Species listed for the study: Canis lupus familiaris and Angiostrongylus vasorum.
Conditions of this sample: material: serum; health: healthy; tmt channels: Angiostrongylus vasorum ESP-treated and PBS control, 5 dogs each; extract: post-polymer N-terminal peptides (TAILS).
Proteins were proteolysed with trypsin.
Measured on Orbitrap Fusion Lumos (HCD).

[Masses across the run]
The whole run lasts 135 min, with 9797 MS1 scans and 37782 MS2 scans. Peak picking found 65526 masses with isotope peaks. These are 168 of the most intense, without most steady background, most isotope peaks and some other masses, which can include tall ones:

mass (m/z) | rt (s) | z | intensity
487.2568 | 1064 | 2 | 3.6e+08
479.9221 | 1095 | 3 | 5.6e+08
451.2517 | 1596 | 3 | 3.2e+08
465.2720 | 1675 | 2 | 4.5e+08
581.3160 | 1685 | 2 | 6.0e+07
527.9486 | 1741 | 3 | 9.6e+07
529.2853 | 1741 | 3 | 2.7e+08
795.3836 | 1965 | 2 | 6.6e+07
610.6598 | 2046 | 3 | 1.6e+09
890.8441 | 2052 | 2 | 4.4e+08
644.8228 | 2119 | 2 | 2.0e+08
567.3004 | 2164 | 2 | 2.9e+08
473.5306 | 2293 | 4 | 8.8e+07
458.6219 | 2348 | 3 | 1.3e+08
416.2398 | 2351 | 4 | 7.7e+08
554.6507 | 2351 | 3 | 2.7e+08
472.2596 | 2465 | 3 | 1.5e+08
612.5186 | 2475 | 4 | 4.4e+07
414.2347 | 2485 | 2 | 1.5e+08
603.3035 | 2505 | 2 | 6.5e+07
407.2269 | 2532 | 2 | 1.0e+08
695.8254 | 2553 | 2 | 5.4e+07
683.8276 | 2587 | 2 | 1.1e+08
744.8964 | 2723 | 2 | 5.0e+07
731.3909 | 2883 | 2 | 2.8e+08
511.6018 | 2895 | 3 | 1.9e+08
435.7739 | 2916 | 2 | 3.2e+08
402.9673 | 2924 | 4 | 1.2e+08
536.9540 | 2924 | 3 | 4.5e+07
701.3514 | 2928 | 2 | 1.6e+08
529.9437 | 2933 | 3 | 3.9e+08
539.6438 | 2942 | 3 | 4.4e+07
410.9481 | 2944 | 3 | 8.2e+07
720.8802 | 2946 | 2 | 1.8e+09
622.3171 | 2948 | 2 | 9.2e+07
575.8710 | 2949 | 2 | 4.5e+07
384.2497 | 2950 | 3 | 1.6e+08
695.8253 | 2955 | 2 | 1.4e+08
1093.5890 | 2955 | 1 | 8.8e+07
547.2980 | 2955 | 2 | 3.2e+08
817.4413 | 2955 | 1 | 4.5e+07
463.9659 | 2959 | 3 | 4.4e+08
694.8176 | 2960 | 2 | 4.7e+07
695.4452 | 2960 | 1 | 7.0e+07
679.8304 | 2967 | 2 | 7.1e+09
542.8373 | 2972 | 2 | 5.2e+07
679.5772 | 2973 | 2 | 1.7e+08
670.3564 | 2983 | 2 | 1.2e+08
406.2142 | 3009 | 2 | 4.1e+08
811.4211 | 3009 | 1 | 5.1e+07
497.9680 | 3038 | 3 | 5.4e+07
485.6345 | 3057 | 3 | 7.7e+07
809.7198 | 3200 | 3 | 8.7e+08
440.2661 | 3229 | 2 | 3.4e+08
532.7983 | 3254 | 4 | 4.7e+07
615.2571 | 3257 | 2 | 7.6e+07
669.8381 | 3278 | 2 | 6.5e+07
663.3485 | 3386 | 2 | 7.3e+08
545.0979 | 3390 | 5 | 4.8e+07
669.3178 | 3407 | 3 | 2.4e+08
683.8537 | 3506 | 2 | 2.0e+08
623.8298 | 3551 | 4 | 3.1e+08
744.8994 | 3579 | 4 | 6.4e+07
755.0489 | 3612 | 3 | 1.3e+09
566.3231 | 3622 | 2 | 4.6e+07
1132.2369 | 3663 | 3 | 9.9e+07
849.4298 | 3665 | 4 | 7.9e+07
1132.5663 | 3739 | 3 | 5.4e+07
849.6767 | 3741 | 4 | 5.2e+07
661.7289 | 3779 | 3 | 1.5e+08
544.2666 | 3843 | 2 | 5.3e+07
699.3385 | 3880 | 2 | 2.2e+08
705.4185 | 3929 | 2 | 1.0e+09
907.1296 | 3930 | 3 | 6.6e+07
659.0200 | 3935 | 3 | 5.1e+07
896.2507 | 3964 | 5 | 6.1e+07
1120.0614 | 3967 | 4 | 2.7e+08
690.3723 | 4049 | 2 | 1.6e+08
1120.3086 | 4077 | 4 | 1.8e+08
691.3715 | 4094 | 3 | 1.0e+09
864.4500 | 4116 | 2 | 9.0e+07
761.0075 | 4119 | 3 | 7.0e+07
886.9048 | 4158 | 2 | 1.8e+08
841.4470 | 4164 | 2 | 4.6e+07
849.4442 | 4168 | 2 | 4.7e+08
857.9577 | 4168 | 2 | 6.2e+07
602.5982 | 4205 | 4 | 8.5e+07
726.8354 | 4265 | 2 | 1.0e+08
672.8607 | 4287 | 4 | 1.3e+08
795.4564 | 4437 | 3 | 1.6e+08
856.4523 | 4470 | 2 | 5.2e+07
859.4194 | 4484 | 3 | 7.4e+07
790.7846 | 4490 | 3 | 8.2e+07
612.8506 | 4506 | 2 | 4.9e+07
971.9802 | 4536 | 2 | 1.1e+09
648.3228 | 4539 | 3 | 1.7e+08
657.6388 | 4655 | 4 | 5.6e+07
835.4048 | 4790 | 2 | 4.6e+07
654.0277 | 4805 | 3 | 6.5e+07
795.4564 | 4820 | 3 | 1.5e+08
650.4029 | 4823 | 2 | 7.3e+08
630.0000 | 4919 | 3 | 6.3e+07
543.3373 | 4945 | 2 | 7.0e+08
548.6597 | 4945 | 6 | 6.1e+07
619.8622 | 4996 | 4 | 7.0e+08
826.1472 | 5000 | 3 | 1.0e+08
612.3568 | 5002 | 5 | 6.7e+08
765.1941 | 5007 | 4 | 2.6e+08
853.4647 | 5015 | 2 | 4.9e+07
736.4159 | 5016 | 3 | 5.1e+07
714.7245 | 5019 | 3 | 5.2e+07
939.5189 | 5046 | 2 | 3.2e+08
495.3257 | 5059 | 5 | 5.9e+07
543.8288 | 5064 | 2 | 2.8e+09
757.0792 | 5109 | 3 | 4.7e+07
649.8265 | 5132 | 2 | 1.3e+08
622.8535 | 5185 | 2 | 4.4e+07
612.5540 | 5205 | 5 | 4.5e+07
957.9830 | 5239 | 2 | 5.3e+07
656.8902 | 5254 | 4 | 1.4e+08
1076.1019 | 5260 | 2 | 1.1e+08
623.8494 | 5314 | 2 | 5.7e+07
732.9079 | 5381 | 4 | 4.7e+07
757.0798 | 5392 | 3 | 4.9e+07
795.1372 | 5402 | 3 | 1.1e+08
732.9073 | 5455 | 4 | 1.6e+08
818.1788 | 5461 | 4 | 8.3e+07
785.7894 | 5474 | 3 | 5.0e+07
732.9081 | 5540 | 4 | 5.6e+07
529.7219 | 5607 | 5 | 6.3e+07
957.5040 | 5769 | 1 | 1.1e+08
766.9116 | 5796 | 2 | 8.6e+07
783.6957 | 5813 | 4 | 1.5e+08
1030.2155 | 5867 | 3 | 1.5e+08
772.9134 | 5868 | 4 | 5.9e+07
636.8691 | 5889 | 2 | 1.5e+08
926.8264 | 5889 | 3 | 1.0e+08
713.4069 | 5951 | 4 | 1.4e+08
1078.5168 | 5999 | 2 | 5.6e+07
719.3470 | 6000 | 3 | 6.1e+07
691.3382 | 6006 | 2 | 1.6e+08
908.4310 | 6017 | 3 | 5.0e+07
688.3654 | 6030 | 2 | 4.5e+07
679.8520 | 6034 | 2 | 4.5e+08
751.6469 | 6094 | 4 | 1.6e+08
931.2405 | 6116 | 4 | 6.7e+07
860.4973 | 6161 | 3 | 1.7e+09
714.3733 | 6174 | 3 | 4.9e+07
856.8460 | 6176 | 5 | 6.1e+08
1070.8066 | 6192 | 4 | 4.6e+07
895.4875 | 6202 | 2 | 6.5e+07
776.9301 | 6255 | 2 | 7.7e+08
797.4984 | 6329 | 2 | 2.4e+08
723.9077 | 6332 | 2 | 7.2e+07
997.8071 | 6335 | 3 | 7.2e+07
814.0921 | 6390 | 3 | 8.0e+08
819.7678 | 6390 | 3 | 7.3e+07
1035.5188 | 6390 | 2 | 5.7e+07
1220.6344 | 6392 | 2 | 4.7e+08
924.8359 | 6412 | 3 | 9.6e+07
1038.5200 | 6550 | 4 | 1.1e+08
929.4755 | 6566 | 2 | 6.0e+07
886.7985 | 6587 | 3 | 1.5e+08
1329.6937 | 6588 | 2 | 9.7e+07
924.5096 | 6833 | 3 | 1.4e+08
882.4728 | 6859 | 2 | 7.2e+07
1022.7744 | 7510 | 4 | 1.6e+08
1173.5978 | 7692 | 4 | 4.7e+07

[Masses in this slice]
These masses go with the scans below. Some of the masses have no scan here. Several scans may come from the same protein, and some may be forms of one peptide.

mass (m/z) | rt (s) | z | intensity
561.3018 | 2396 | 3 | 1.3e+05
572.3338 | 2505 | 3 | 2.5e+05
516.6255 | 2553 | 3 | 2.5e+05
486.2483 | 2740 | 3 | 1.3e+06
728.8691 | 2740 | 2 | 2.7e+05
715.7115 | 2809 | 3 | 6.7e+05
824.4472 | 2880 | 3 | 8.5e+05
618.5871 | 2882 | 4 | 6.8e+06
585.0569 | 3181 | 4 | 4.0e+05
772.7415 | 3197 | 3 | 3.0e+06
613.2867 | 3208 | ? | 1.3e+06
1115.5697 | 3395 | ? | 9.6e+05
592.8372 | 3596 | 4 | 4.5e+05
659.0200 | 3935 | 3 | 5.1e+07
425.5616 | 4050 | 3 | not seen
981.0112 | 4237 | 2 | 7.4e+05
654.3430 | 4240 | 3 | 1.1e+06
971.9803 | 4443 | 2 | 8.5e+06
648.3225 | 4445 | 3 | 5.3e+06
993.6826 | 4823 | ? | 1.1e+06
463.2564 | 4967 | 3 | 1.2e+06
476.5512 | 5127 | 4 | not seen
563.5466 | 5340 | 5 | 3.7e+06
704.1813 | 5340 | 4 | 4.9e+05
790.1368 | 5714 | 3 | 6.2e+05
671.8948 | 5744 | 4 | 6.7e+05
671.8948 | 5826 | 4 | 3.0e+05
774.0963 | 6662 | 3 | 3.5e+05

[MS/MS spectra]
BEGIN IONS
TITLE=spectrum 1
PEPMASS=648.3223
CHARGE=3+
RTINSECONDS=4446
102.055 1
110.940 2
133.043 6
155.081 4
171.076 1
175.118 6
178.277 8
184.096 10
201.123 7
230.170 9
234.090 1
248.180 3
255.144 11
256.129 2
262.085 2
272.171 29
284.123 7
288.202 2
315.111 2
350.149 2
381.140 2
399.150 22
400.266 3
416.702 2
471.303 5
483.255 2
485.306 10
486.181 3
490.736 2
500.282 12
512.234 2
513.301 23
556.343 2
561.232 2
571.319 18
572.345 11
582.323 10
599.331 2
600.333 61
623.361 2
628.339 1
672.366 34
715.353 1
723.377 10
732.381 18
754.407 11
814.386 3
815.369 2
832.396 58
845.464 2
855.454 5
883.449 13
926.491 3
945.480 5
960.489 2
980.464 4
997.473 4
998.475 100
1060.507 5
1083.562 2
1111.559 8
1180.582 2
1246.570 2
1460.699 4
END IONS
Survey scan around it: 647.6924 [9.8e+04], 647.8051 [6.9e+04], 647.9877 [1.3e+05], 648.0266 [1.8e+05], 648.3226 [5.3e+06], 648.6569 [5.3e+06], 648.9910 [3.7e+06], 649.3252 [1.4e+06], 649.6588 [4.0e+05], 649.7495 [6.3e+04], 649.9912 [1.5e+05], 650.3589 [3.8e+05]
Fragment ions:
ion	m/z
y1+	175.118
y2+	272.171
y3+	500.282
y4+	571.319
y5+	672.366
y6+	832.396
y6++	416.702
y7+	945.480
y8+	1060.507
y10+	1246.570
b2+	513.301
b3+	600.333
b5+	754.407
b6+	883.449
b7+	998.475
b8+	1111.559
y2-NH3+	255.144
y3-NH3+	483.255
y6-H2O+	814.386
y6-NH3+	815.369
b3-H2O+	582.323
b7-H2O+	980.464
a2+	485.306
a6+	855.454
a8+	1083.562
internal PG	155.081
internal C[Carbamidomethyl]T-CO	234.090
internal C[Carbamidomethyl]T	262.085
internal PGE	284.123
internal PGED	399.150
internal PGEDI	512.234
internal C[Carbamidomethyl]TAK[Succinyl]	561.232
Imm-E	102.055
Imm-C(cam)	133.043
tag ion	230.170
Candidate peptides:
1) [TMT6plex]-PWSPGEDIC[Carbamidomethyl]TAK[Succinyl]PR: strong, 90%
Source protein: Antithrombin-III (A0A8C0M2D1, Canis lupus)

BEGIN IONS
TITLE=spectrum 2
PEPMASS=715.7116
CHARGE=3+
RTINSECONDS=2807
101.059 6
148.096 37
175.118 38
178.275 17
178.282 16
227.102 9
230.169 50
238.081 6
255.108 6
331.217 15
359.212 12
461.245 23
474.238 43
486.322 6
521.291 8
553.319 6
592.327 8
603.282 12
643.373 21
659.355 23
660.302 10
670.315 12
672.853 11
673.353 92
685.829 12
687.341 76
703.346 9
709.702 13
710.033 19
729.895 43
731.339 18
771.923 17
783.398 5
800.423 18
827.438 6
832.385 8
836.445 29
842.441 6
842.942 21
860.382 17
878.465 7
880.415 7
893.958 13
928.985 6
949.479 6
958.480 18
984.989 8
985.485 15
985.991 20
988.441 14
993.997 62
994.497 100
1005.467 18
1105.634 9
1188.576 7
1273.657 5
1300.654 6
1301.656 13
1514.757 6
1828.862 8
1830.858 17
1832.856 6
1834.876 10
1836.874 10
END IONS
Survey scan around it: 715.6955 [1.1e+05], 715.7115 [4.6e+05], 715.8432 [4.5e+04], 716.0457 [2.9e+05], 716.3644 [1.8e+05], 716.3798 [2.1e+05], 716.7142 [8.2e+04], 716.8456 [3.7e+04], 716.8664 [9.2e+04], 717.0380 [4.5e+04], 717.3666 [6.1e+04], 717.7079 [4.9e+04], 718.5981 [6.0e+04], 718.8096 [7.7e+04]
Fragment ions:
ion	m/z
y1+	175.118
y4+	461.245
y6+	687.341
y7+	800.423
y9++	643.373
y12++	771.923
y13++	836.445
y14++	893.958
b1+	359.212
b2+	474.238
b3+	603.282
b4+	660.302
b5+	731.339
b6+	860.382
b7+	988.441
b8++	673.353
b9++	729.895
b11++	842.942
b12++	878.465
b13++	928.985
y6-NH3+	670.315
y7-NH3+	783.398
y13-H2O++	827.438
a1+	331.217
a5+	703.346
a6+	832.385
precursor-H2O+++	709.702
precursor-NH3+++	710.033
internal PE	227.102
internal QK[TMT6plex]	486.322
tag ion	230.169
Candidate peptides:
1) [TMT6plex]-EDEGAEQK[TMT6plex]IPEATNR: very strong, 99%
Source protein: Antithrombin-III (A0A8C0M2D1, Canis lupus)

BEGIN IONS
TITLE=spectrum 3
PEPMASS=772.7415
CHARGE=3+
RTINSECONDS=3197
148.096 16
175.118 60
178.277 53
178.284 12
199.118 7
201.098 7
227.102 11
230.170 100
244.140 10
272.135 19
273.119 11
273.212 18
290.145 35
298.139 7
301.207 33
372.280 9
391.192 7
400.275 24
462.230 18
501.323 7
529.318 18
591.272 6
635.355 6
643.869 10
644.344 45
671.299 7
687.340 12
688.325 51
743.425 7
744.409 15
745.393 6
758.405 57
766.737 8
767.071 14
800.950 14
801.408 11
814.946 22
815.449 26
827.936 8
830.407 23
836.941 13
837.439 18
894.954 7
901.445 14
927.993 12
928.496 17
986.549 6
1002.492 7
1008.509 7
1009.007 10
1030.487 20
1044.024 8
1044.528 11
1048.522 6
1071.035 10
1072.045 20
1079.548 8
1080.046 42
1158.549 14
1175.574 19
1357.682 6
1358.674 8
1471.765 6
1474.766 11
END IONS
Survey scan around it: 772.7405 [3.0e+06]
Fragment ions:
ion	m/z
y1+	175.118
y2+	290.145
y3+	391.192
y4+	462.230
y5+	591.272
y6+	688.325
y7+	801.408
y9++	643.869
y13++	836.941
y16++	1008.509
b1+	301.207
b2+	400.275
b3+	529.318
b4+	644.344
b6+	830.407
b7+	901.445
b8+	1030.487
b9+	1158.549
b10++	758.405
b11++	814.946
b13++	927.993
y2-H2O+	272.135
y2-NH3+	273.119
y6-NH3+	671.299
y9-NH3++	635.355
y13-H2O++	827.936
a1+	273.212
a2+	372.280
a3+	501.323
a8+	1002.492
precursor-H2O+++	766.737
precursor-NH3+++	767.071
internal PE	227.102
internal PEA	298.139
tag ion	230.170
b11++ M+1	815.449
y13++ M+1	837.439
b13++ M+1	928.496
y16++ M+1	1009.007
Candidate peptides:
1) [TMT6plex]-AVEDEGAEQK[TMT6plex]IPEATN[Deamidated]R: very strong, 99%
Source protein: Antithrombin-III (A0A8C0M2D1, Canis lupus)

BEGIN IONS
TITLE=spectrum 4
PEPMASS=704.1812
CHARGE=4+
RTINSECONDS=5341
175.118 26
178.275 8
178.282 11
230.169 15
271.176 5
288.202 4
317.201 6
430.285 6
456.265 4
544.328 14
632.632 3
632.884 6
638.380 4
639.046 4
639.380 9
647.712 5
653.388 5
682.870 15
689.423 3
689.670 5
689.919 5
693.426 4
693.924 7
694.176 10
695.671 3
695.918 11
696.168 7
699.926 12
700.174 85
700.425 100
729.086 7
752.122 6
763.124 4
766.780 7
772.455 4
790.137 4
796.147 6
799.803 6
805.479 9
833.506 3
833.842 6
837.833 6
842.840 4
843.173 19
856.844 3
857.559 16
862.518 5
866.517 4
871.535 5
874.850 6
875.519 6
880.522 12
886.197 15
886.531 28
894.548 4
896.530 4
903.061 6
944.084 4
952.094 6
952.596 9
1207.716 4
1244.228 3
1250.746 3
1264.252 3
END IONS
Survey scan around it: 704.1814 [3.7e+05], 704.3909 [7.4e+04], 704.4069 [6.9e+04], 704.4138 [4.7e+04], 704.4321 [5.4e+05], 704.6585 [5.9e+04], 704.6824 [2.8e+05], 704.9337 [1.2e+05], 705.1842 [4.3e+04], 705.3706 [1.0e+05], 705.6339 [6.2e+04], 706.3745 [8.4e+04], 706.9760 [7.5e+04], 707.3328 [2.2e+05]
Fragment ions:
ion	m/z
y1+	175.118
y2+	288.202
y7+	857.559
y14++	952.094
b1+	317.201
b2+	430.285
b3+	544.328
b6++	456.265
b18+++	842.840
y2-NH3+	271.176
precursor-NH3++++	699.926
tag ion	230.169
y14++ M+1	952.596
Candidate peptides:
1) [TMT6plex]-SLNPNRVTFK[TMT6plex]ANRPFLVLIR: strong, 90%
Source protein: Antithrombin-III (A0A8C0M2D1, Canis lupus)

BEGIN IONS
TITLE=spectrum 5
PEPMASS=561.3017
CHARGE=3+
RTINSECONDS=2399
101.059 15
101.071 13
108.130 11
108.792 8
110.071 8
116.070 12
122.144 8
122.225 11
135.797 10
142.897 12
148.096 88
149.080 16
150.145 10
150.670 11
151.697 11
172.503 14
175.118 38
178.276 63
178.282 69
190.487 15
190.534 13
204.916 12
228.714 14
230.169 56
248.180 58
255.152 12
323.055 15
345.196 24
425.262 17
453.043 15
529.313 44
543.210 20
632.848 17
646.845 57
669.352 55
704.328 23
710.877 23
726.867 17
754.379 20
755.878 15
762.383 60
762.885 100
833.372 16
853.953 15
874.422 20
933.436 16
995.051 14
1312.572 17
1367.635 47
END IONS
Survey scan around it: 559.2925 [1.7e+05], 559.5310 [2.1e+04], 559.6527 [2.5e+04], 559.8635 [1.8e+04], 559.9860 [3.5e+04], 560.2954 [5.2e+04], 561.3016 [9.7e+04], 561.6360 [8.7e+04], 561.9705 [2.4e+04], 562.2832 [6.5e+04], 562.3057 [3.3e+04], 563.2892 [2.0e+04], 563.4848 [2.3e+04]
Fragment ions:
ion	m/z
y1+	175.118
y6+	704.328
y7+	833.372
y9++	669.352
b1+	345.196
b3++	425.262
b7++	646.845
b8++	710.877
Imm-Q	101.071
tag ion	230.169
Candidate peptides:
1) [TMT6plex]-DFK[TMT6plex]ENAEQSR: very strong, 99%
Source protein: Antithrombin-III (A0A8C0M2D1, Canis lupus)

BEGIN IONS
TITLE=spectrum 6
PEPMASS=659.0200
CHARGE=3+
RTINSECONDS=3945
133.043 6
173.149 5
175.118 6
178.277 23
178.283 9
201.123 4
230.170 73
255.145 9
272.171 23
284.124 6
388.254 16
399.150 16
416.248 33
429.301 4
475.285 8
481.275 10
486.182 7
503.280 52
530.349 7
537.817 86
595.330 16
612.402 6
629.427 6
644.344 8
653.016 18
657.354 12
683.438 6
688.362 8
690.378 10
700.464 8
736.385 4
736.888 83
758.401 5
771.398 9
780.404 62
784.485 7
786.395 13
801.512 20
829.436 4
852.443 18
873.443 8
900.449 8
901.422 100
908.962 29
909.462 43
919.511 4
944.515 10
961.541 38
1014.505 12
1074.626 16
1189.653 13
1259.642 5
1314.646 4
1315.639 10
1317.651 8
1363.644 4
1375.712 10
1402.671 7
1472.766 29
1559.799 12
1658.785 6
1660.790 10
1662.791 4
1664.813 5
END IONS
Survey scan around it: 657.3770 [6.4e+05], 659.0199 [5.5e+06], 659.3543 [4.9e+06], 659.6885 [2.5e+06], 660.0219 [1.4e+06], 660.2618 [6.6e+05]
Fragment ions:
ion	m/z
y1+	175.118
y2+	272.171
y3+	629.427
y4+	700.464
y5+	801.512
y6+	961.541
y6++	481.275
y7+	1074.626
y7++	537.817
y8+	1189.653
y8++	595.330
y10+	1375.712
y10++	688.362
y11+	1472.766
y11++	736.888
y12+	1559.799
y12++	780.404
b1+	416.248
b2+	503.280
b4+	657.354
b5+	786.395
b6+	901.422
b7+	1014.505
b11++	852.443
y2-NH3+	255.145
y3-NH3+	612.402
y4-NH3+	683.438
y5-NH3+	784.485
y6-NH3+	944.515
y12-H2O++	771.398
a1+	388.254
a2+	475.285
a5+	758.401
precursor-H2O+++	653.016
internal PGE	284.124
internal PGED	399.150
internal AK[TMT6plex]	429.301
internal TAK[TMT6plex]	530.349
internal C[Carbamidomethyl]TAK[TMT6plex]	690.378
Imm-C(cam)	133.043
tag ion	230.170
Candidate peptides:
1) [TMT6plex]-WSPGEDIC[Carbamidomethyl]TAK[TMT6plex]PR: very strong, 99%
Source protein: Antithrombin-III (A0A8C0M2D1, Canis lupus)

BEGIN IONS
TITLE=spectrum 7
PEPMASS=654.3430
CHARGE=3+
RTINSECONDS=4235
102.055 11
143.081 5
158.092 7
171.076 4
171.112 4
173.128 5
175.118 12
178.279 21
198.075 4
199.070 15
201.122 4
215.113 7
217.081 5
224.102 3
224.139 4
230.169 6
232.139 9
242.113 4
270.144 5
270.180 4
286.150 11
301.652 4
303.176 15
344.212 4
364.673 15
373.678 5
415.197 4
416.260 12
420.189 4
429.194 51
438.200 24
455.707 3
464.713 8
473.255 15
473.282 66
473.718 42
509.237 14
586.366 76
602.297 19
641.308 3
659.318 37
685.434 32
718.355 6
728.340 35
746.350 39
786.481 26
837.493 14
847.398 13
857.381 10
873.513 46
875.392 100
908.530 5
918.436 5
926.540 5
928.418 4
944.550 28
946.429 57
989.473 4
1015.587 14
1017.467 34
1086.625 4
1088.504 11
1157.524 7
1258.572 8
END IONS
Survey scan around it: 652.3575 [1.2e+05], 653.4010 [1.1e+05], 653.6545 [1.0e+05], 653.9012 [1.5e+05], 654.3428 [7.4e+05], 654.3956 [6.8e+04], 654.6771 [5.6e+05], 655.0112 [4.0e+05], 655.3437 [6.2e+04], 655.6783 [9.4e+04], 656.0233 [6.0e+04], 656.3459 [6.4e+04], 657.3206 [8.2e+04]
Fragment ions:
ion	m/z
y1+	175.118
y2+	232.139
y3+	303.176
y4+	416.260
y5+	473.282
y6+	586.366
y7+	685.434
y8+	786.481
y9+	873.513
y10+	944.550
y11+	1015.587
y12+	1086.625
b1+	344.212
b2+	473.255
b3+	602.297
b4+	659.318
b5+	746.350
b6+	875.392
b7+	946.429
b8+	1017.467
b9+	1088.504
y1-NH3+	158.092
y2-NH3+	215.113
y3-NH3+	286.150
y10-H2O+	926.540
b4-H2O+	641.308
b5-H2O+	728.340
b6-H2O+	857.381
b7-H2O+	928.418
b10-H2O+	1157.524
b11-H2O+	1258.572
a5+	718.355
a6+	847.398
a7+	918.436
a8+	989.473
internal AA	143.081
internal IG	171.112
internal TV-CO	173.128
internal SE-H2O	199.070
internal TV	201.122
internal SE	217.081
internal VIG	270.180
Imm-E	102.055
tag ion	230.169
Candidate peptides:
1) [TMT6plex]-NEEGSEAAASTVIGIAGR: very strong, 99%
Source protein: Antithrombin-III (A0A8C0M2D1, Canis lupus)

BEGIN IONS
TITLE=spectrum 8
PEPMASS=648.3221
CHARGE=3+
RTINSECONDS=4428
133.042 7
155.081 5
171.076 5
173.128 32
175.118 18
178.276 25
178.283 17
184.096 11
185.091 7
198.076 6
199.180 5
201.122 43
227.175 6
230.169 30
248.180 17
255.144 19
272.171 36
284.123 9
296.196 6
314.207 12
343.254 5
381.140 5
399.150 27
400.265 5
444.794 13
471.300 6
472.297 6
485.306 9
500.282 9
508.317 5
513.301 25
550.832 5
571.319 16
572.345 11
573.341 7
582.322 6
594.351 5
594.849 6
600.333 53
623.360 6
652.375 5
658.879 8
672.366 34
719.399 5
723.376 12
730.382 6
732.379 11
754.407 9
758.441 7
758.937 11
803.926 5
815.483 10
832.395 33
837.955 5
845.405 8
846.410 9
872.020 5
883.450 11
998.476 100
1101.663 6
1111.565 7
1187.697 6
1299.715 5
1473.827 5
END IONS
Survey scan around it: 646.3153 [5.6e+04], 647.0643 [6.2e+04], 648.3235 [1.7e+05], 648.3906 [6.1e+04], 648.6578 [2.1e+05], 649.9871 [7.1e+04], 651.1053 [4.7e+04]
Same precursor as scan 1 and at about the same time. Recurring here: that scan's b7+, b8+, y1+, y2+, y3+, y4+, y5+ and y6+.
Fragment ions:
ion	m/z
y1+	175.118
y2+	272.171
y3+	500.282
y4+	571.319
y5+	672.366
y6+	832.395
b2+	513.301
b3+	600.333
b5+	754.407
b6+	883.450
b7+	998.476
b8+	1111.565
y2-NH3+	255.144
b3-H2O+	582.322
a2+	485.306
internal PG	155.081
internal SP	185.091
internal PGE	284.123
internal PGED	399.150
Imm-C(cam)	133.042
tag ion	230.169
Candidate peptides:
1) [TMT6plex]-PWSPGEDIC[Carbamidomethyl]TAK[Succinyl]PR: strong, 90%
Source protein: Antithrombin-III (A0A8C0M2D1, Canis lupus)

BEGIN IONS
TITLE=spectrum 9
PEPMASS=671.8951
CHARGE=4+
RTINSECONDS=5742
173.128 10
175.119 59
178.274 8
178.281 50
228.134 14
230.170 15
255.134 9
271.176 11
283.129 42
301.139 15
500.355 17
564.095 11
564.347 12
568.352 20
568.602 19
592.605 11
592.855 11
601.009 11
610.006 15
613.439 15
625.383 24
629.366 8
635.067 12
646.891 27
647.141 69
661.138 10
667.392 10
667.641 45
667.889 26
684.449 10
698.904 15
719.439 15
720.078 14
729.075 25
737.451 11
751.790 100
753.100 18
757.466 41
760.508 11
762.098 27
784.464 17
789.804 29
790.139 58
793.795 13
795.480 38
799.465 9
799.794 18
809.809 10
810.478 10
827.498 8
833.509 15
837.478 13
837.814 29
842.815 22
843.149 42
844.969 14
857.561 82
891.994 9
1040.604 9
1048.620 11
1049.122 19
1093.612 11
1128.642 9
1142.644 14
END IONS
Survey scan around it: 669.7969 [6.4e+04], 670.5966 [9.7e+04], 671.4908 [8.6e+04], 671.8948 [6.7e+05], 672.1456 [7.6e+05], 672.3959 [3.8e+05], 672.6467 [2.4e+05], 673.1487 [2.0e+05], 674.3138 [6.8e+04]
Fragment ions: no ion series assigned
Candidate peptides: not identified

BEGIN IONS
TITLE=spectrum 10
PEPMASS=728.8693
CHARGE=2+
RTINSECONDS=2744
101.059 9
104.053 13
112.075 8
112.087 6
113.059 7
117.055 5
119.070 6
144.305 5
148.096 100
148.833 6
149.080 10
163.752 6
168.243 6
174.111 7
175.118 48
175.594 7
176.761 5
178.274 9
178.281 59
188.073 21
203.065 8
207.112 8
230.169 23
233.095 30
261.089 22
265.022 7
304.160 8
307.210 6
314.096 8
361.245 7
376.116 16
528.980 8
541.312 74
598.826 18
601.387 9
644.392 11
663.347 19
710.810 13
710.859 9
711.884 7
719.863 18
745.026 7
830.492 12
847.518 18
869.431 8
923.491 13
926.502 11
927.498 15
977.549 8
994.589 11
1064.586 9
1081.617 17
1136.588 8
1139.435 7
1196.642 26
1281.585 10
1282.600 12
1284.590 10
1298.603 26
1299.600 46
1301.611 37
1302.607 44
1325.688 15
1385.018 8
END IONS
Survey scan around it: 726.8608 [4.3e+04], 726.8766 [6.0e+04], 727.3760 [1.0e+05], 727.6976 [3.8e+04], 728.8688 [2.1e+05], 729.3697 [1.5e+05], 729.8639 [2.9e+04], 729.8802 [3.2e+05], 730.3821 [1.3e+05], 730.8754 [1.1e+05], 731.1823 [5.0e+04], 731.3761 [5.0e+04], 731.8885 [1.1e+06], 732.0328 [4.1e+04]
Fragment ions:
ion	m/z
y1+	175.118
y2+	304.160
y5+	847.518
y6+	994.589
y7+	1081.617
y7++	541.312
y8+	1196.642
y8++	598.826
y9+	1325.688
y9++	663.347
b2+	261.089
b3+	376.116
y3-NH3+	644.392
y5-NH3+	830.492
y7-NH3+	1064.586
a2+	233.095
precursor-H2O++	719.863
Imm-M	104.053
Imm-R-NH3	112.087
tag ion	230.169
Candidate peptides:
1) MEDSFSVK[TMT6plex]ER: very strong, 99%
Source protein: Antithrombin-III (A0A8C0M2D1, Canis lupus)

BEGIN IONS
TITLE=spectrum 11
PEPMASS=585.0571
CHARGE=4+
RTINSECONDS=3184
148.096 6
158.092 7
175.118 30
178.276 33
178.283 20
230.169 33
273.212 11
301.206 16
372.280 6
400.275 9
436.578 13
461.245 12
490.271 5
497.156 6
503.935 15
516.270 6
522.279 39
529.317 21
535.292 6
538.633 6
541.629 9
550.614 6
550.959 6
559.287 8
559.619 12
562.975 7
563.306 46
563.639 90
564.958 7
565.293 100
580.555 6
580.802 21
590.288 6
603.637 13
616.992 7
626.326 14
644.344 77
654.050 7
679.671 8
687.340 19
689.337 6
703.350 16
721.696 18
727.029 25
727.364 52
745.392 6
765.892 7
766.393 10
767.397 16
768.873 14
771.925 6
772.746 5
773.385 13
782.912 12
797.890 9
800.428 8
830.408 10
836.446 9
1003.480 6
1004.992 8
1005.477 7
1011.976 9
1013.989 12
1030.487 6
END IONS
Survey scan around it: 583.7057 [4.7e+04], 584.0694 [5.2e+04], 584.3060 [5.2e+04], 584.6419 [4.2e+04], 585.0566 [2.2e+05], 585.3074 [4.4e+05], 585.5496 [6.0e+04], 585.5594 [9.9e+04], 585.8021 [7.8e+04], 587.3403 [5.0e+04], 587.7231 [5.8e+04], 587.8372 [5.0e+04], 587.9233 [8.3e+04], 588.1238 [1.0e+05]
Fragment ions: no ion series assigned
Candidate peptides: no reliable match

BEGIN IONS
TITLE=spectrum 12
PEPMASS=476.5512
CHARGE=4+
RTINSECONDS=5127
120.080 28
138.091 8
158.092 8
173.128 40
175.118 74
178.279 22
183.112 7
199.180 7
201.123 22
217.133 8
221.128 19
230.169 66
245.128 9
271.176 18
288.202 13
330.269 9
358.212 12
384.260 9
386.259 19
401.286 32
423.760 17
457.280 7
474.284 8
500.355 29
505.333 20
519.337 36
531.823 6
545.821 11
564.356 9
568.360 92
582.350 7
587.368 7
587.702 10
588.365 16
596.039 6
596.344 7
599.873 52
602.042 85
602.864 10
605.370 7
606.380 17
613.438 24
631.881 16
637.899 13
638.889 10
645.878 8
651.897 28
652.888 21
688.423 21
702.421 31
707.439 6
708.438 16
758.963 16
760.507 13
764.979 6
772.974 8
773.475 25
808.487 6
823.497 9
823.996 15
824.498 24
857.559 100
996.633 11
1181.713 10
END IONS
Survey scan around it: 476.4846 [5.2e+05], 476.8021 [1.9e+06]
Relative to scan 4, this peptide measures about 910.52 Da lighter. Recurring here: scan 4's y1+, y2+ and y7+.
Fragment ions:
ion	m/z
y1+	175.118
y2+	288.202
y3+	401.286
y4+	500.355
y5+	613.438
y6+	760.507
y7+	857.559
y9++	564.356
y10++	599.873
y11+++	519.337
y12+++	568.360
y13+++	602.042
b2+	201.123
b9++	645.878
b10++	702.421
y1-NH3+	158.092
y2-NH3+	271.176
y3-NH3+	384.260
y8-NH3+	996.633
y10-NH3+	1181.713
b2-H2O+	183.112
b4-NH3+	688.423
a2+	173.128
internal PF-CO	217.133
internal PF	245.128
internal PFL	358.212
internal PFLV	457.280
internal FK[TMT6plex]	505.333
internal TFK[TMT6plex]-H2O	588.365
internal TFK[TMT6plex]	606.380
Imm-F	120.080
tag ion	230.169
Candidate peptides:
1) VTFK[TMT6plex]ANRPFLVLIR: very strong, 99%
Source protein: Antithrombin-III (A0A8C0M2D1, Canis lupus)

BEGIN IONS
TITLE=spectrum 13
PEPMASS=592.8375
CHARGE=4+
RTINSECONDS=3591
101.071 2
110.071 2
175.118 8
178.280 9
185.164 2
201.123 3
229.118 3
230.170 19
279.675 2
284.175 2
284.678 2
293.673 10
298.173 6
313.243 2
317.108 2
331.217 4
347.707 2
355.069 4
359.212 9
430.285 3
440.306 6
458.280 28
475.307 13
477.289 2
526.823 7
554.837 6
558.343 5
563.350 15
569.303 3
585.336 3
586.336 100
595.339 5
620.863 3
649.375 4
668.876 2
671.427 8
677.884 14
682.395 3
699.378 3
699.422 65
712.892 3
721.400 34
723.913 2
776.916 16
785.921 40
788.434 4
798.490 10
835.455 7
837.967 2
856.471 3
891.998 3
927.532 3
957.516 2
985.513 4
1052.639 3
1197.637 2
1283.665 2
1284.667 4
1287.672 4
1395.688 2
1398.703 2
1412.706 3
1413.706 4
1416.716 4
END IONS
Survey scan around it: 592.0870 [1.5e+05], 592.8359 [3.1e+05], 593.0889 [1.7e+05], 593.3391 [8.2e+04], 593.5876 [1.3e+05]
Fragment ions:
ion	m/z
y1+	175.118
y6++	293.673
y12++	677.884
y13++	721.400
y14++	785.921
y15++	835.455
b1+	359.212
b2+	458.280
b3+	586.336
b4+	699.422
b5+	798.490
b6+	927.532
b13++	891.998
y12-H2O++	668.876
y13-NH3++	712.892
y14-H2O++	776.916
b3-NH3+	569.303
b4-NH3+	682.395
a1+	331.217
a2+	430.285
a3+	558.343
a4+	671.427
internal SL	201.123
internal VE	229.118
Imm-Q	101.071
tag ion	230.170
Candidate peptides:
1) [TMT6plex]-EVQLVESRGDLVK[Succinyl]PGGSLR: strong, 90%
Source protein: Ig-like domain-containing protein (A0A8C0S706, Canis lupus)

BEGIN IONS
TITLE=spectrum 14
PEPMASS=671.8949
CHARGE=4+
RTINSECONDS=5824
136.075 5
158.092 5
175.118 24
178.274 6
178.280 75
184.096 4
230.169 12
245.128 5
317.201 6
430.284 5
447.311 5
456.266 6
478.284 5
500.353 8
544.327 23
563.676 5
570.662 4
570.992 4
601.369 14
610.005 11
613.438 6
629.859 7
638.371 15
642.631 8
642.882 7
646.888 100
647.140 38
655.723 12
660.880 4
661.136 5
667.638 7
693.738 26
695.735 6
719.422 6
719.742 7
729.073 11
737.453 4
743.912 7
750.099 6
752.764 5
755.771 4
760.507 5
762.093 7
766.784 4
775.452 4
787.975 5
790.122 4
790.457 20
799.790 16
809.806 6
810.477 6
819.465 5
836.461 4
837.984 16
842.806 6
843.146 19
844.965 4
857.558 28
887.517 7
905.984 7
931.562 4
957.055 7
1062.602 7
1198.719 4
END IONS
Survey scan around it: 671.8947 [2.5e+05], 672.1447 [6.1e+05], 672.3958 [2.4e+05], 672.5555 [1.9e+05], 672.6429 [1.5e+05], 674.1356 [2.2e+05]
Against scan 4, the neutral mass is about 129.15 Da lighter. Recurring here: that scan's b1+, b2+, b3+, b6++, y1+ and y7+. Moved by the same mass, divided by the ion's charge: that scan's b18+++ to 799.790, y14++ to 887.517.
Fragment ions:
ion	m/z
y1+	175.118
y4+	500.353
y5+	613.438
y6+	760.507
y7+	857.558
y13++	837.984
y14++	887.517
y19+++	790.122
b1+	317.201
b2+	430.284
b3+	544.327
b6++	456.266
b9++	629.859
b10++	743.912
b13+++	610.005
b16+++	729.073
b17+++	762.093
b18+++	799.790
y1-NH3+	158.092
y15-NH3++	957.055
y17-NH3++	1062.602
b13-NH3++	905.984
precursor-NH3++++	667.638
tag ion	230.169
Candidate peptides:
1) [TMT6plex]-SLNPNRVTFK[Succinyl]ANRPFLVLIR: moderate, 75%
Source protein: Antithrombin-III (A0A8C0M2D1, Canis lupus), if the peptide is right

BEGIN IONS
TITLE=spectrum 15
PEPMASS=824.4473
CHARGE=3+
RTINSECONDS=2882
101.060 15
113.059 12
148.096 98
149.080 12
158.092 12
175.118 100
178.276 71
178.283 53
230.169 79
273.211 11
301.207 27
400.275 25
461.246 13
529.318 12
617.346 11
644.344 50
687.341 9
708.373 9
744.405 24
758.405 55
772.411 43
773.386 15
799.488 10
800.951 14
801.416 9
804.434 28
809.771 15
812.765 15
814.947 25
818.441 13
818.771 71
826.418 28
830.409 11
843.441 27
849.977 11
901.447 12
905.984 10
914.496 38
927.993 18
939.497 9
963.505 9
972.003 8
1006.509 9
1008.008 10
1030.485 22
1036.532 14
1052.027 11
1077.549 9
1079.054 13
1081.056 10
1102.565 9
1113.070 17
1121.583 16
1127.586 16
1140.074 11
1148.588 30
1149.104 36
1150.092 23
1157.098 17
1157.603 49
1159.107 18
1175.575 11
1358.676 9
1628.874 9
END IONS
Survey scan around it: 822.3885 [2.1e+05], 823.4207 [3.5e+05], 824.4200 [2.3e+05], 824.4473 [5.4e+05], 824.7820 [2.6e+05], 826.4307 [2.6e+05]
Against scan 3, the neutral mass is about 155.12 Da heavier. Recurring here: scan 3's b4+, b6+, b7+, b8+, b10++, b11++, b13++ and y1+. Shifted by that mass, divided by the ion's charge: that scan's y4+ to 617.346 (y5+ here), y6+ to 843.441 (y7+ here), y13++ to 914.496 (y14++ here).
Fragment ions:
ion	m/z
y1+	175.118
y5+	617.346
y7+	843.441
y13++	849.977
y14++	914.496
y15++	972.003
y16++	1036.532
b1+	301.207
b2+	400.275
b3+	529.318
b4+	644.344
b5+	773.386
b6+	830.409
b7+	901.447
b8+	1030.485
b10++	758.405
b11+	1628.874
b11++	814.947
b13++	927.993
b14++	963.505
b17++	1149.104
y1-NH3+	158.092
y7-NH3+	826.418
y8-NH3+	939.497
y14-NH3++	905.984
y17-NH3++	1077.549
a1+	273.211
precursor-H2O+++	818.441
precursor-NH3+++	818.771
tag ion	230.169
Candidate peptides:
1) [TMT6plex]-AVEDEGAEQK[TMT6plex]IPEATNRR: very strong, 99%
Source protein: Antithrombin-III (A0A8C0M2D1, Canis lupus)

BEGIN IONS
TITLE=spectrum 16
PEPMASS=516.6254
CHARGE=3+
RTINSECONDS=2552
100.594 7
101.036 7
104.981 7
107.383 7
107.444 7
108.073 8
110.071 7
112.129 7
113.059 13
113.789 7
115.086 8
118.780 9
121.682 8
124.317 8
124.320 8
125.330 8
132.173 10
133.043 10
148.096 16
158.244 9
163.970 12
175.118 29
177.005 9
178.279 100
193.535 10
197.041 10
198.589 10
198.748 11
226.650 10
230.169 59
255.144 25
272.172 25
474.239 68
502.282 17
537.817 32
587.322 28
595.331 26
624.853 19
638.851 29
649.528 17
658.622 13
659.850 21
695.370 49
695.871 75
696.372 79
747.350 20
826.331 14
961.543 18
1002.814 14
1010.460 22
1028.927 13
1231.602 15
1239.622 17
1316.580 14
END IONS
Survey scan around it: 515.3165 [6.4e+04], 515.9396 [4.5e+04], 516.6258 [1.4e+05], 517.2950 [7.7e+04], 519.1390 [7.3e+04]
Compared with scan 6, the neutral mass is about 427.18 Da lighter. Recurring here: scan 6's y1+, y2+, y6+, y7++ and y8++. Moved by the same mass, divided by the ion's charge: scan 6's b6+ to 474.239 (b2+ here), b7+ to 587.322 (b3+ here), b11++ to 638.851 (b7++ here).
Fragment ions:
ion	m/z
y1+	175.118
y2+	272.172
y6+	961.543
y7++	537.817
y8++	595.331
b2+	474.239
b3+	587.322
b4+	747.350
b7++	638.851
y2-NH3+	255.144
Imm-C(cam)	133.043
tag ion	230.169
Candidate peptides:
1) [TMT6plex]-EDIC[Carbamidomethyl]TAK[TMT6plex]PR: very strong, 99%
Source protein: Antithrombin-III (A0A8C0M2D1, Canis lupus)

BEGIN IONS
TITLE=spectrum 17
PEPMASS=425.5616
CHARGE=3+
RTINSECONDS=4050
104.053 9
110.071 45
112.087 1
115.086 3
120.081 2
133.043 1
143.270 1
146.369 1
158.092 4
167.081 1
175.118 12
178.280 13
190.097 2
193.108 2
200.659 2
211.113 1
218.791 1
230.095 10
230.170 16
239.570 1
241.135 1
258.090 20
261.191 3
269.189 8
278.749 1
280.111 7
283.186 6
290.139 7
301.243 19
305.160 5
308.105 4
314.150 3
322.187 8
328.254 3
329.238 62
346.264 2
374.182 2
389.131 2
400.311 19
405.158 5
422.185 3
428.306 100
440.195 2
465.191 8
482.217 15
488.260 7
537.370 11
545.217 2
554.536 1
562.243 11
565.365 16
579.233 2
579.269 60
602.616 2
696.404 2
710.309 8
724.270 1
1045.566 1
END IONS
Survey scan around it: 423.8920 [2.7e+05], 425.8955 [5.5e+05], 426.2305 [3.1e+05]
Fragment ions:
ion	m/z
y1+	175.118
y2+	322.187
y3+	482.217
y4+	579.269
y4++	290.139
y5+	710.309
b1+	329.238
b2+	428.306
b3+	565.365
b3++	283.186
b4+	696.404
y1-NH3+	158.092
y2-NH3+	305.160
y3-NH3+	465.191
y4-NH3+	562.243
a1+	301.243
a2+	400.311
a3+	537.370
internal PC[Carbamidomethyl]-CO	230.095
internal PC[Carbamidomethyl]	258.090
internal C[Carbamidomethyl]F-CO	280.111
internal C[Carbamidomethyl]F	308.105
internal MPC[Carbamidomethyl]	389.131
internal PC[Carbamidomethyl]F	405.158
Imm-M	104.053
Imm-H	110.071
Imm-R-NH3	112.087
Imm-F	120.081
Imm-C(cam)	133.043
tag ion	230.170
Candidate peptides:
1) [TMT6plex]-VVHMPC[Carbamidomethyl]FR: very strong, 99%
Source protein: Antithrombin-III (A0A8C0M2D1, Canis lupus)

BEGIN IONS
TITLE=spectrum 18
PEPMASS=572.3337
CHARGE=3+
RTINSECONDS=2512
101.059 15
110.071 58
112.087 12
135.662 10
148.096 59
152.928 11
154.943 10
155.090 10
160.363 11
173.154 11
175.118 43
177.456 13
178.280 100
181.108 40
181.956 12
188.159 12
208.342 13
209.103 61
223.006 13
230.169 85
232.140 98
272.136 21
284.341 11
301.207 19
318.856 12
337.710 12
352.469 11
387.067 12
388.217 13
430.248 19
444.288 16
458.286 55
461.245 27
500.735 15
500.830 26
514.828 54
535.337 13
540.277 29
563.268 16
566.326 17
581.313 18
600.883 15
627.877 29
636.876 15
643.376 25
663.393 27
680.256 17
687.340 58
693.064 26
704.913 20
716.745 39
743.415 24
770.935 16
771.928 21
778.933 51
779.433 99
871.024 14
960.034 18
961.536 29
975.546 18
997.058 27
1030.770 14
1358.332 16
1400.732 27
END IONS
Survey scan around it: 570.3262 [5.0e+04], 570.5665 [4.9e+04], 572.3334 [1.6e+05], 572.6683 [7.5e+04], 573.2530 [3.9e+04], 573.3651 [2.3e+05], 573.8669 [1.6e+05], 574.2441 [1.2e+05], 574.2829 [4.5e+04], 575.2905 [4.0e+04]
Relative to scan 2, this peptide measures about 430.13 Da lighter. Shared peaks include scan 2's y1+, y4+, y6+ and y9++. Shifted by that mass, divided by the ion's charge: scan 2's b5+ to 301.207 (b1+ here), b6+ to 430.248 (b2+ here), b8++ to 458.286 (b4++ here), b9++ to 514.828 (b5++ here), b11++ to 627.877 (b7++ here).
Fragment ions:
ion	m/z
y1+	175.118
y4+	461.245
y6+	687.340
y9++	643.376
b1+	301.207
b2+	430.248
b4++	458.286
b5++	514.828
b7++	627.877
b8++	663.393
b10++	770.935
y2-NH3+	272.136
b9-H2O++	704.913
precursor-H2O+++	566.326
Imm-R-NH3	112.087
tag ion	230.169
Candidate peptides:
1) [TMT6plex]-AEQK[TMT6plex]IPEATNR: very strong, 99%
Source protein: Antithrombin-III (A0A8C0M2D1, Canis lupus)

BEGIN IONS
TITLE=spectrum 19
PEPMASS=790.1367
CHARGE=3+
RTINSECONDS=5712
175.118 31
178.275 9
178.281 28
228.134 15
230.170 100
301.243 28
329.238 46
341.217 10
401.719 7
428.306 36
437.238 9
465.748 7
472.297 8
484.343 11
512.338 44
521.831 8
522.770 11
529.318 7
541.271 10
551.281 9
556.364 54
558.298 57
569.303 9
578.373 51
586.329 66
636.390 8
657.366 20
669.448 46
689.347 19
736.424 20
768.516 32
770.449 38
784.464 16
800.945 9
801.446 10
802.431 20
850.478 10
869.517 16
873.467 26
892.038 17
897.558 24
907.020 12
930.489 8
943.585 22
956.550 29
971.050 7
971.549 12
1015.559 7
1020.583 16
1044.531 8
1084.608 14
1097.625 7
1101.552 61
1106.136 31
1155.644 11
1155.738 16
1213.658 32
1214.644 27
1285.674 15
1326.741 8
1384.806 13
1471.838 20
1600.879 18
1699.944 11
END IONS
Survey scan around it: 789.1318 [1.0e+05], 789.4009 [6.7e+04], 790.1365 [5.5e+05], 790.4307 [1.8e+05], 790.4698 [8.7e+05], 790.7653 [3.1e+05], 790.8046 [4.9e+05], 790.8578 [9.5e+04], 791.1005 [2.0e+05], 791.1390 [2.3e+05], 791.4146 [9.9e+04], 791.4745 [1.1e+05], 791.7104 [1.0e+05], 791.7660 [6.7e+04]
Fragment ions:
ion	m/z
y1+	175.118
y6+	586.329
y7+	943.585
y7++	472.297
y8++	521.831
y9+	1155.738
y9++	578.373
y14+	1699.944
y14++	850.478
y16++	956.550
y17++	1020.583
b1+	329.238
b4+	669.448
b9+	1213.658
b10+	1326.741
b12++	892.038
y6-NH3+	569.303
a1+	301.243
precursor-NH3+++	784.464
internal QLV	341.217
internal K[TMT6plex]PG	512.338
tag ion	230.170
Candidate peptides:
1) [TMT6plex]-VQLVESRGDLVK[TMT6plex]PGGSLR: moderate, 65%
2) [TMT6plex]-VQVLESRGDLVK[TMT6plex]PGGSLR: very weak, 5%
These differ by one swap of neighbours.
Source protein: Ig-like domain-containing protein (A0A8C0S706, Canis lupus), if the peptide is right

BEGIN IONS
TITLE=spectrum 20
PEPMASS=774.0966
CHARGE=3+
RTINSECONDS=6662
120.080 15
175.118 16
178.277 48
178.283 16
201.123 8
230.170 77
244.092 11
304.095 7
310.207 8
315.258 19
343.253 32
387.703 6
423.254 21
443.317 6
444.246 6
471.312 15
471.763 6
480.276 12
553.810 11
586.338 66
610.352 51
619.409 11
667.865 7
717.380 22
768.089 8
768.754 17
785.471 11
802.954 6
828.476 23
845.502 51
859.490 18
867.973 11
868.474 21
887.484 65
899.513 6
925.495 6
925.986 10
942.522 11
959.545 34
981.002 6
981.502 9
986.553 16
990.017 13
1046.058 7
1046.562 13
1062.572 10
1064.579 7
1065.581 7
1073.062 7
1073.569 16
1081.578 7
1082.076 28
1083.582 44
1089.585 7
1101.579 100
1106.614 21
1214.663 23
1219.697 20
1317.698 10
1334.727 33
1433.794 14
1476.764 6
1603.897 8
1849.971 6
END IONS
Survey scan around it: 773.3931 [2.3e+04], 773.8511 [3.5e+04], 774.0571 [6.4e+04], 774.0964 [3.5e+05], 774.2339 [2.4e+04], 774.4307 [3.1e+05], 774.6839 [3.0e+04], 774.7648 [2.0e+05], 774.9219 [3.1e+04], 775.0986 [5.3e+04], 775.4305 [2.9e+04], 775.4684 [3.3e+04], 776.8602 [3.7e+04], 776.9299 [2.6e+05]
Fragment ions:
ion	m/z
y1+	175.118
y3+	619.409
y3++	310.207
y5+	845.502
y5++	423.254
y6+	959.545
y6++	480.276
y7+	1106.614
y7++	553.810
y8+	1219.697
y8++	610.352
y9+	1334.727
y9++	667.865
y10+	1433.794
y12+	1603.897
y13++	867.973
y14+	1849.971
b1+	343.253
b2+	471.312
b3+	586.338
b4+	717.380
b6+	887.484
b7+	986.553
b8+	1101.579
b9+	1214.663
y5-NH3+	828.476
y6-NH3+	942.522
y6-NH3++	471.763
y7-NH3+	1089.585
y9-NH3+	1317.698
y15-NH3++	981.002
b15-H2O++	1064.579
a1+	315.258
a2+	443.317
a6+	859.490
precursor-H2O+++	768.089
internal QD	244.092
internal DMG	304.095
Imm-F	120.080
tag ion	230.170
y13++ M+1	868.474
y15-NH3++ M+1	981.502
Candidate peptides:
1) [TMT6plex]-LQDMGLVDLFNPEK[TMT6plex]SR: very strong, 99%
Source protein: Antithrombin-III (A0A8C0M2D1, Canis lupus)

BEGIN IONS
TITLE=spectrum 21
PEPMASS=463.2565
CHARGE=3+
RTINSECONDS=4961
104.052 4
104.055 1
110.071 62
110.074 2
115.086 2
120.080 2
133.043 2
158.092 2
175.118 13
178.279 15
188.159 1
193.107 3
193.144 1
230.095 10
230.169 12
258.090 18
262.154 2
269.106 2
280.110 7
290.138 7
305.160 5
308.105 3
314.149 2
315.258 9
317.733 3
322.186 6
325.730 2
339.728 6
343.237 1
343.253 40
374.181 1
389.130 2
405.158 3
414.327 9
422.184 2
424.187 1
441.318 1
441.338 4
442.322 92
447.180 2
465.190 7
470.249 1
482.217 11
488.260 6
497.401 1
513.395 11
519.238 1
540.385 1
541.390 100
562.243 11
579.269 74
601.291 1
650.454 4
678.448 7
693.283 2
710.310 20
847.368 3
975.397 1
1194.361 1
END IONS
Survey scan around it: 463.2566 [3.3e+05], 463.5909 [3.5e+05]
Relative to scan 17, the neutral mass is about 113.08 Da heavier. The peaks in common include that scan's y1+, y2+, y3+, y4+, y4++ and y5+. Shifted by that mass, divided by the ion's charge: scan 17's b1+ to 442.322 (b2+ here), b2+ to 541.390 (b3+ here), b3+ to 678.448 (b4+ here), b3++ to 339.728 (b4++ here).
Fragment ions:
ion	m/z
y1+	175.118
y2+	322.186
y3+	482.217
y4+	579.269
y4++	290.138
y5+	710.310
y6+	847.368
y6++	424.187
b1+	343.253
b2+	442.322
b3+	541.390
b4+	678.448
b4++	339.728
y1-NH3+	158.092
y2-NH3+	305.160
y3-NH3+	465.190
y4-NH3+	562.243
y5-NH3+	693.283
a1+	315.258
a2+	414.327
a3+	513.395
a4+	650.454
internal PC[Carbamidomethyl]-CO	230.095
internal PC[Carbamidomethyl]	258.090
internal HM	269.106
internal C[Carbamidomethyl]F-CO	280.110
internal C[Carbamidomethyl]F	308.105
internal MPC[Carbamidomethyl]	389.130
internal PC[Carbamidomethyl]F	405.158
Imm-M	104.052
Imm-H	110.071
Imm-F	120.080
Imm-C(cam)	133.043
tag ion	230.169
Candidate peptides:
1) [TMT6plex]-LVVHMPC[Carbamidomethyl]FR: very strong, 99%
Source protein: Antithrombin-III (A0A8C0M2D1, Canis lupus)

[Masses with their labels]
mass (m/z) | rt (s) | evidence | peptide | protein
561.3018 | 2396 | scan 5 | [TMT6plex]-DFK[TMT6plex]ENAEQSR | Antithrombin-III (A0A8C0M2D1)
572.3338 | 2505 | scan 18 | [TMT6plex]-AEQK[TMT6plex]IPEATNR | Antithrombin-III (A0A8C0M2D1)
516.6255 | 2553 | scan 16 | [TMT6plex]-EDIC[Carbamidomethyl]TAK[TMT6plex]PR | Antithrombin-III (A0A8C0M2D1)
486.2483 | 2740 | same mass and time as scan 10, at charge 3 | MEDSFSVK[TMT6plex]ER | Antithrombin-III (A0A8C0M2D1)
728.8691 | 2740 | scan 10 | MEDSFSVK[TMT6plex]ER | Antithrombin-III (A0A8C0M2D1)
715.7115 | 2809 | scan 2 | [TMT6plex]-EDEGAEQK[TMT6plex]IPEATNR | Antithrombin-III (A0A8C0M2D1)
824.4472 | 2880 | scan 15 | [TMT6plex]-AVEDEGAEQK[TMT6plex]IPEATNRR | Antithrombin-III (A0A8C0M2D1)
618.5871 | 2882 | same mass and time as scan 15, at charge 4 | [TMT6plex]-AVEDEGAEQK[TMT6plex]IPEATNRR | Antithrombin-III (A0A8C0M2D1)
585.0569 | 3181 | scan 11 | unassigned | -
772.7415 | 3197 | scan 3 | [TMT6plex]-AVEDEGAEQK[TMT6plex]IPEATN[Deamidated]R | Antithrombin-III (A0A8C0M2D1)
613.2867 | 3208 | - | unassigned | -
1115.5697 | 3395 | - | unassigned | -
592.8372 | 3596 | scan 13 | [TMT6plex]-EVQLVESRGDLVK[Succinyl]PGGSLR | Ig-like domain-containing protein (A0A8C0S706)
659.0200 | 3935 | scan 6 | [TMT6plex]-WSPGEDIC[Carbamidomethyl]TAK[TMT6plex]PR | Antithrombin-III (A0A8C0M2D1)
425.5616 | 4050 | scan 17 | [TMT6plex]-VVHMPC[Carbamidomethyl]FR | Antithrombin-III (A0A8C0M2D1)
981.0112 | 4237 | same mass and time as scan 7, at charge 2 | [TMT6plex]-NEEGSEAAASTVIGIAGR | Antithrombin-III (A0A8C0M2D1)
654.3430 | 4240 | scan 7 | [TMT6plex]-NEEGSEAAASTVIGIAGR | Antithrombin-III (A0A8C0M2D1)
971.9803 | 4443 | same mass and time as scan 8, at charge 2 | [TMT6plex]-PWSPGEDIC[Carbamidomethyl]TAK[Succinyl]PR | Antithrombin-III (A0A8C0M2D1)
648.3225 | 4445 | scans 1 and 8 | [TMT6plex]-PWSPGEDIC[Carbamidomethyl]TAK[Succinyl]PR | Antithrombin-III (A0A8C0M2D1)
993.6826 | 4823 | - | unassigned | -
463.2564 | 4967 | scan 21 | [TMT6plex]-LVVHMPC[Carbamidomethyl]FR | Antithrombin-III (A0A8C0M2D1)
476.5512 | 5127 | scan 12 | VTFK[TMT6plex]ANRPFLVLIR | Antithrombin-III (A0A8C0M2D1)
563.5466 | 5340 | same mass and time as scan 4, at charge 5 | [TMT6plex]-SLNPNRVTFK[TMT6plex]ANRPFLVLIR | Antithrombin-III (A0A8C0M2D1)
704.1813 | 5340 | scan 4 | [TMT6plex]-SLNPNRVTFK[TMT6plex]ANRPFLVLIR | Antithrombin-III (A0A8C0M2D1)
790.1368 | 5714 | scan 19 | [TMT6plex]-VQLVESRGDLVK[TMT6plex]PGGSLR (uncertain) | Ig-like domain-containing protein (A0A8C0S706), if the peptide is right
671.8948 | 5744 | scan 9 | unassigned | -
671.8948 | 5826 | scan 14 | [TMT6plex]-SLNPNRVTFK[Succinyl]ANRPFLVLIR (uncertain) | Antithrombin-III (A0A8C0M2D1), if the peptide is right
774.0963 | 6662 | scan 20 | [TMT6plex]-LQDMGLVDLFNPEK[TMT6plex]SR | Antithrombin-III (A0A8C0M2D1)

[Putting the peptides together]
- Scans 1, 2, 3, 4, 5, 6, 7, 8, 10, 12, 15, 16, 17, 18, 20 and 21: 15 peptides of Antithrombin-III (A0A8C0M2D1, Canis lupus). These scans cover residues 1189-1202, 1219-1236, 1363-1372, 1505-1539 and 1565-1602 of its 1621 residues. Scan 14 may belong here too.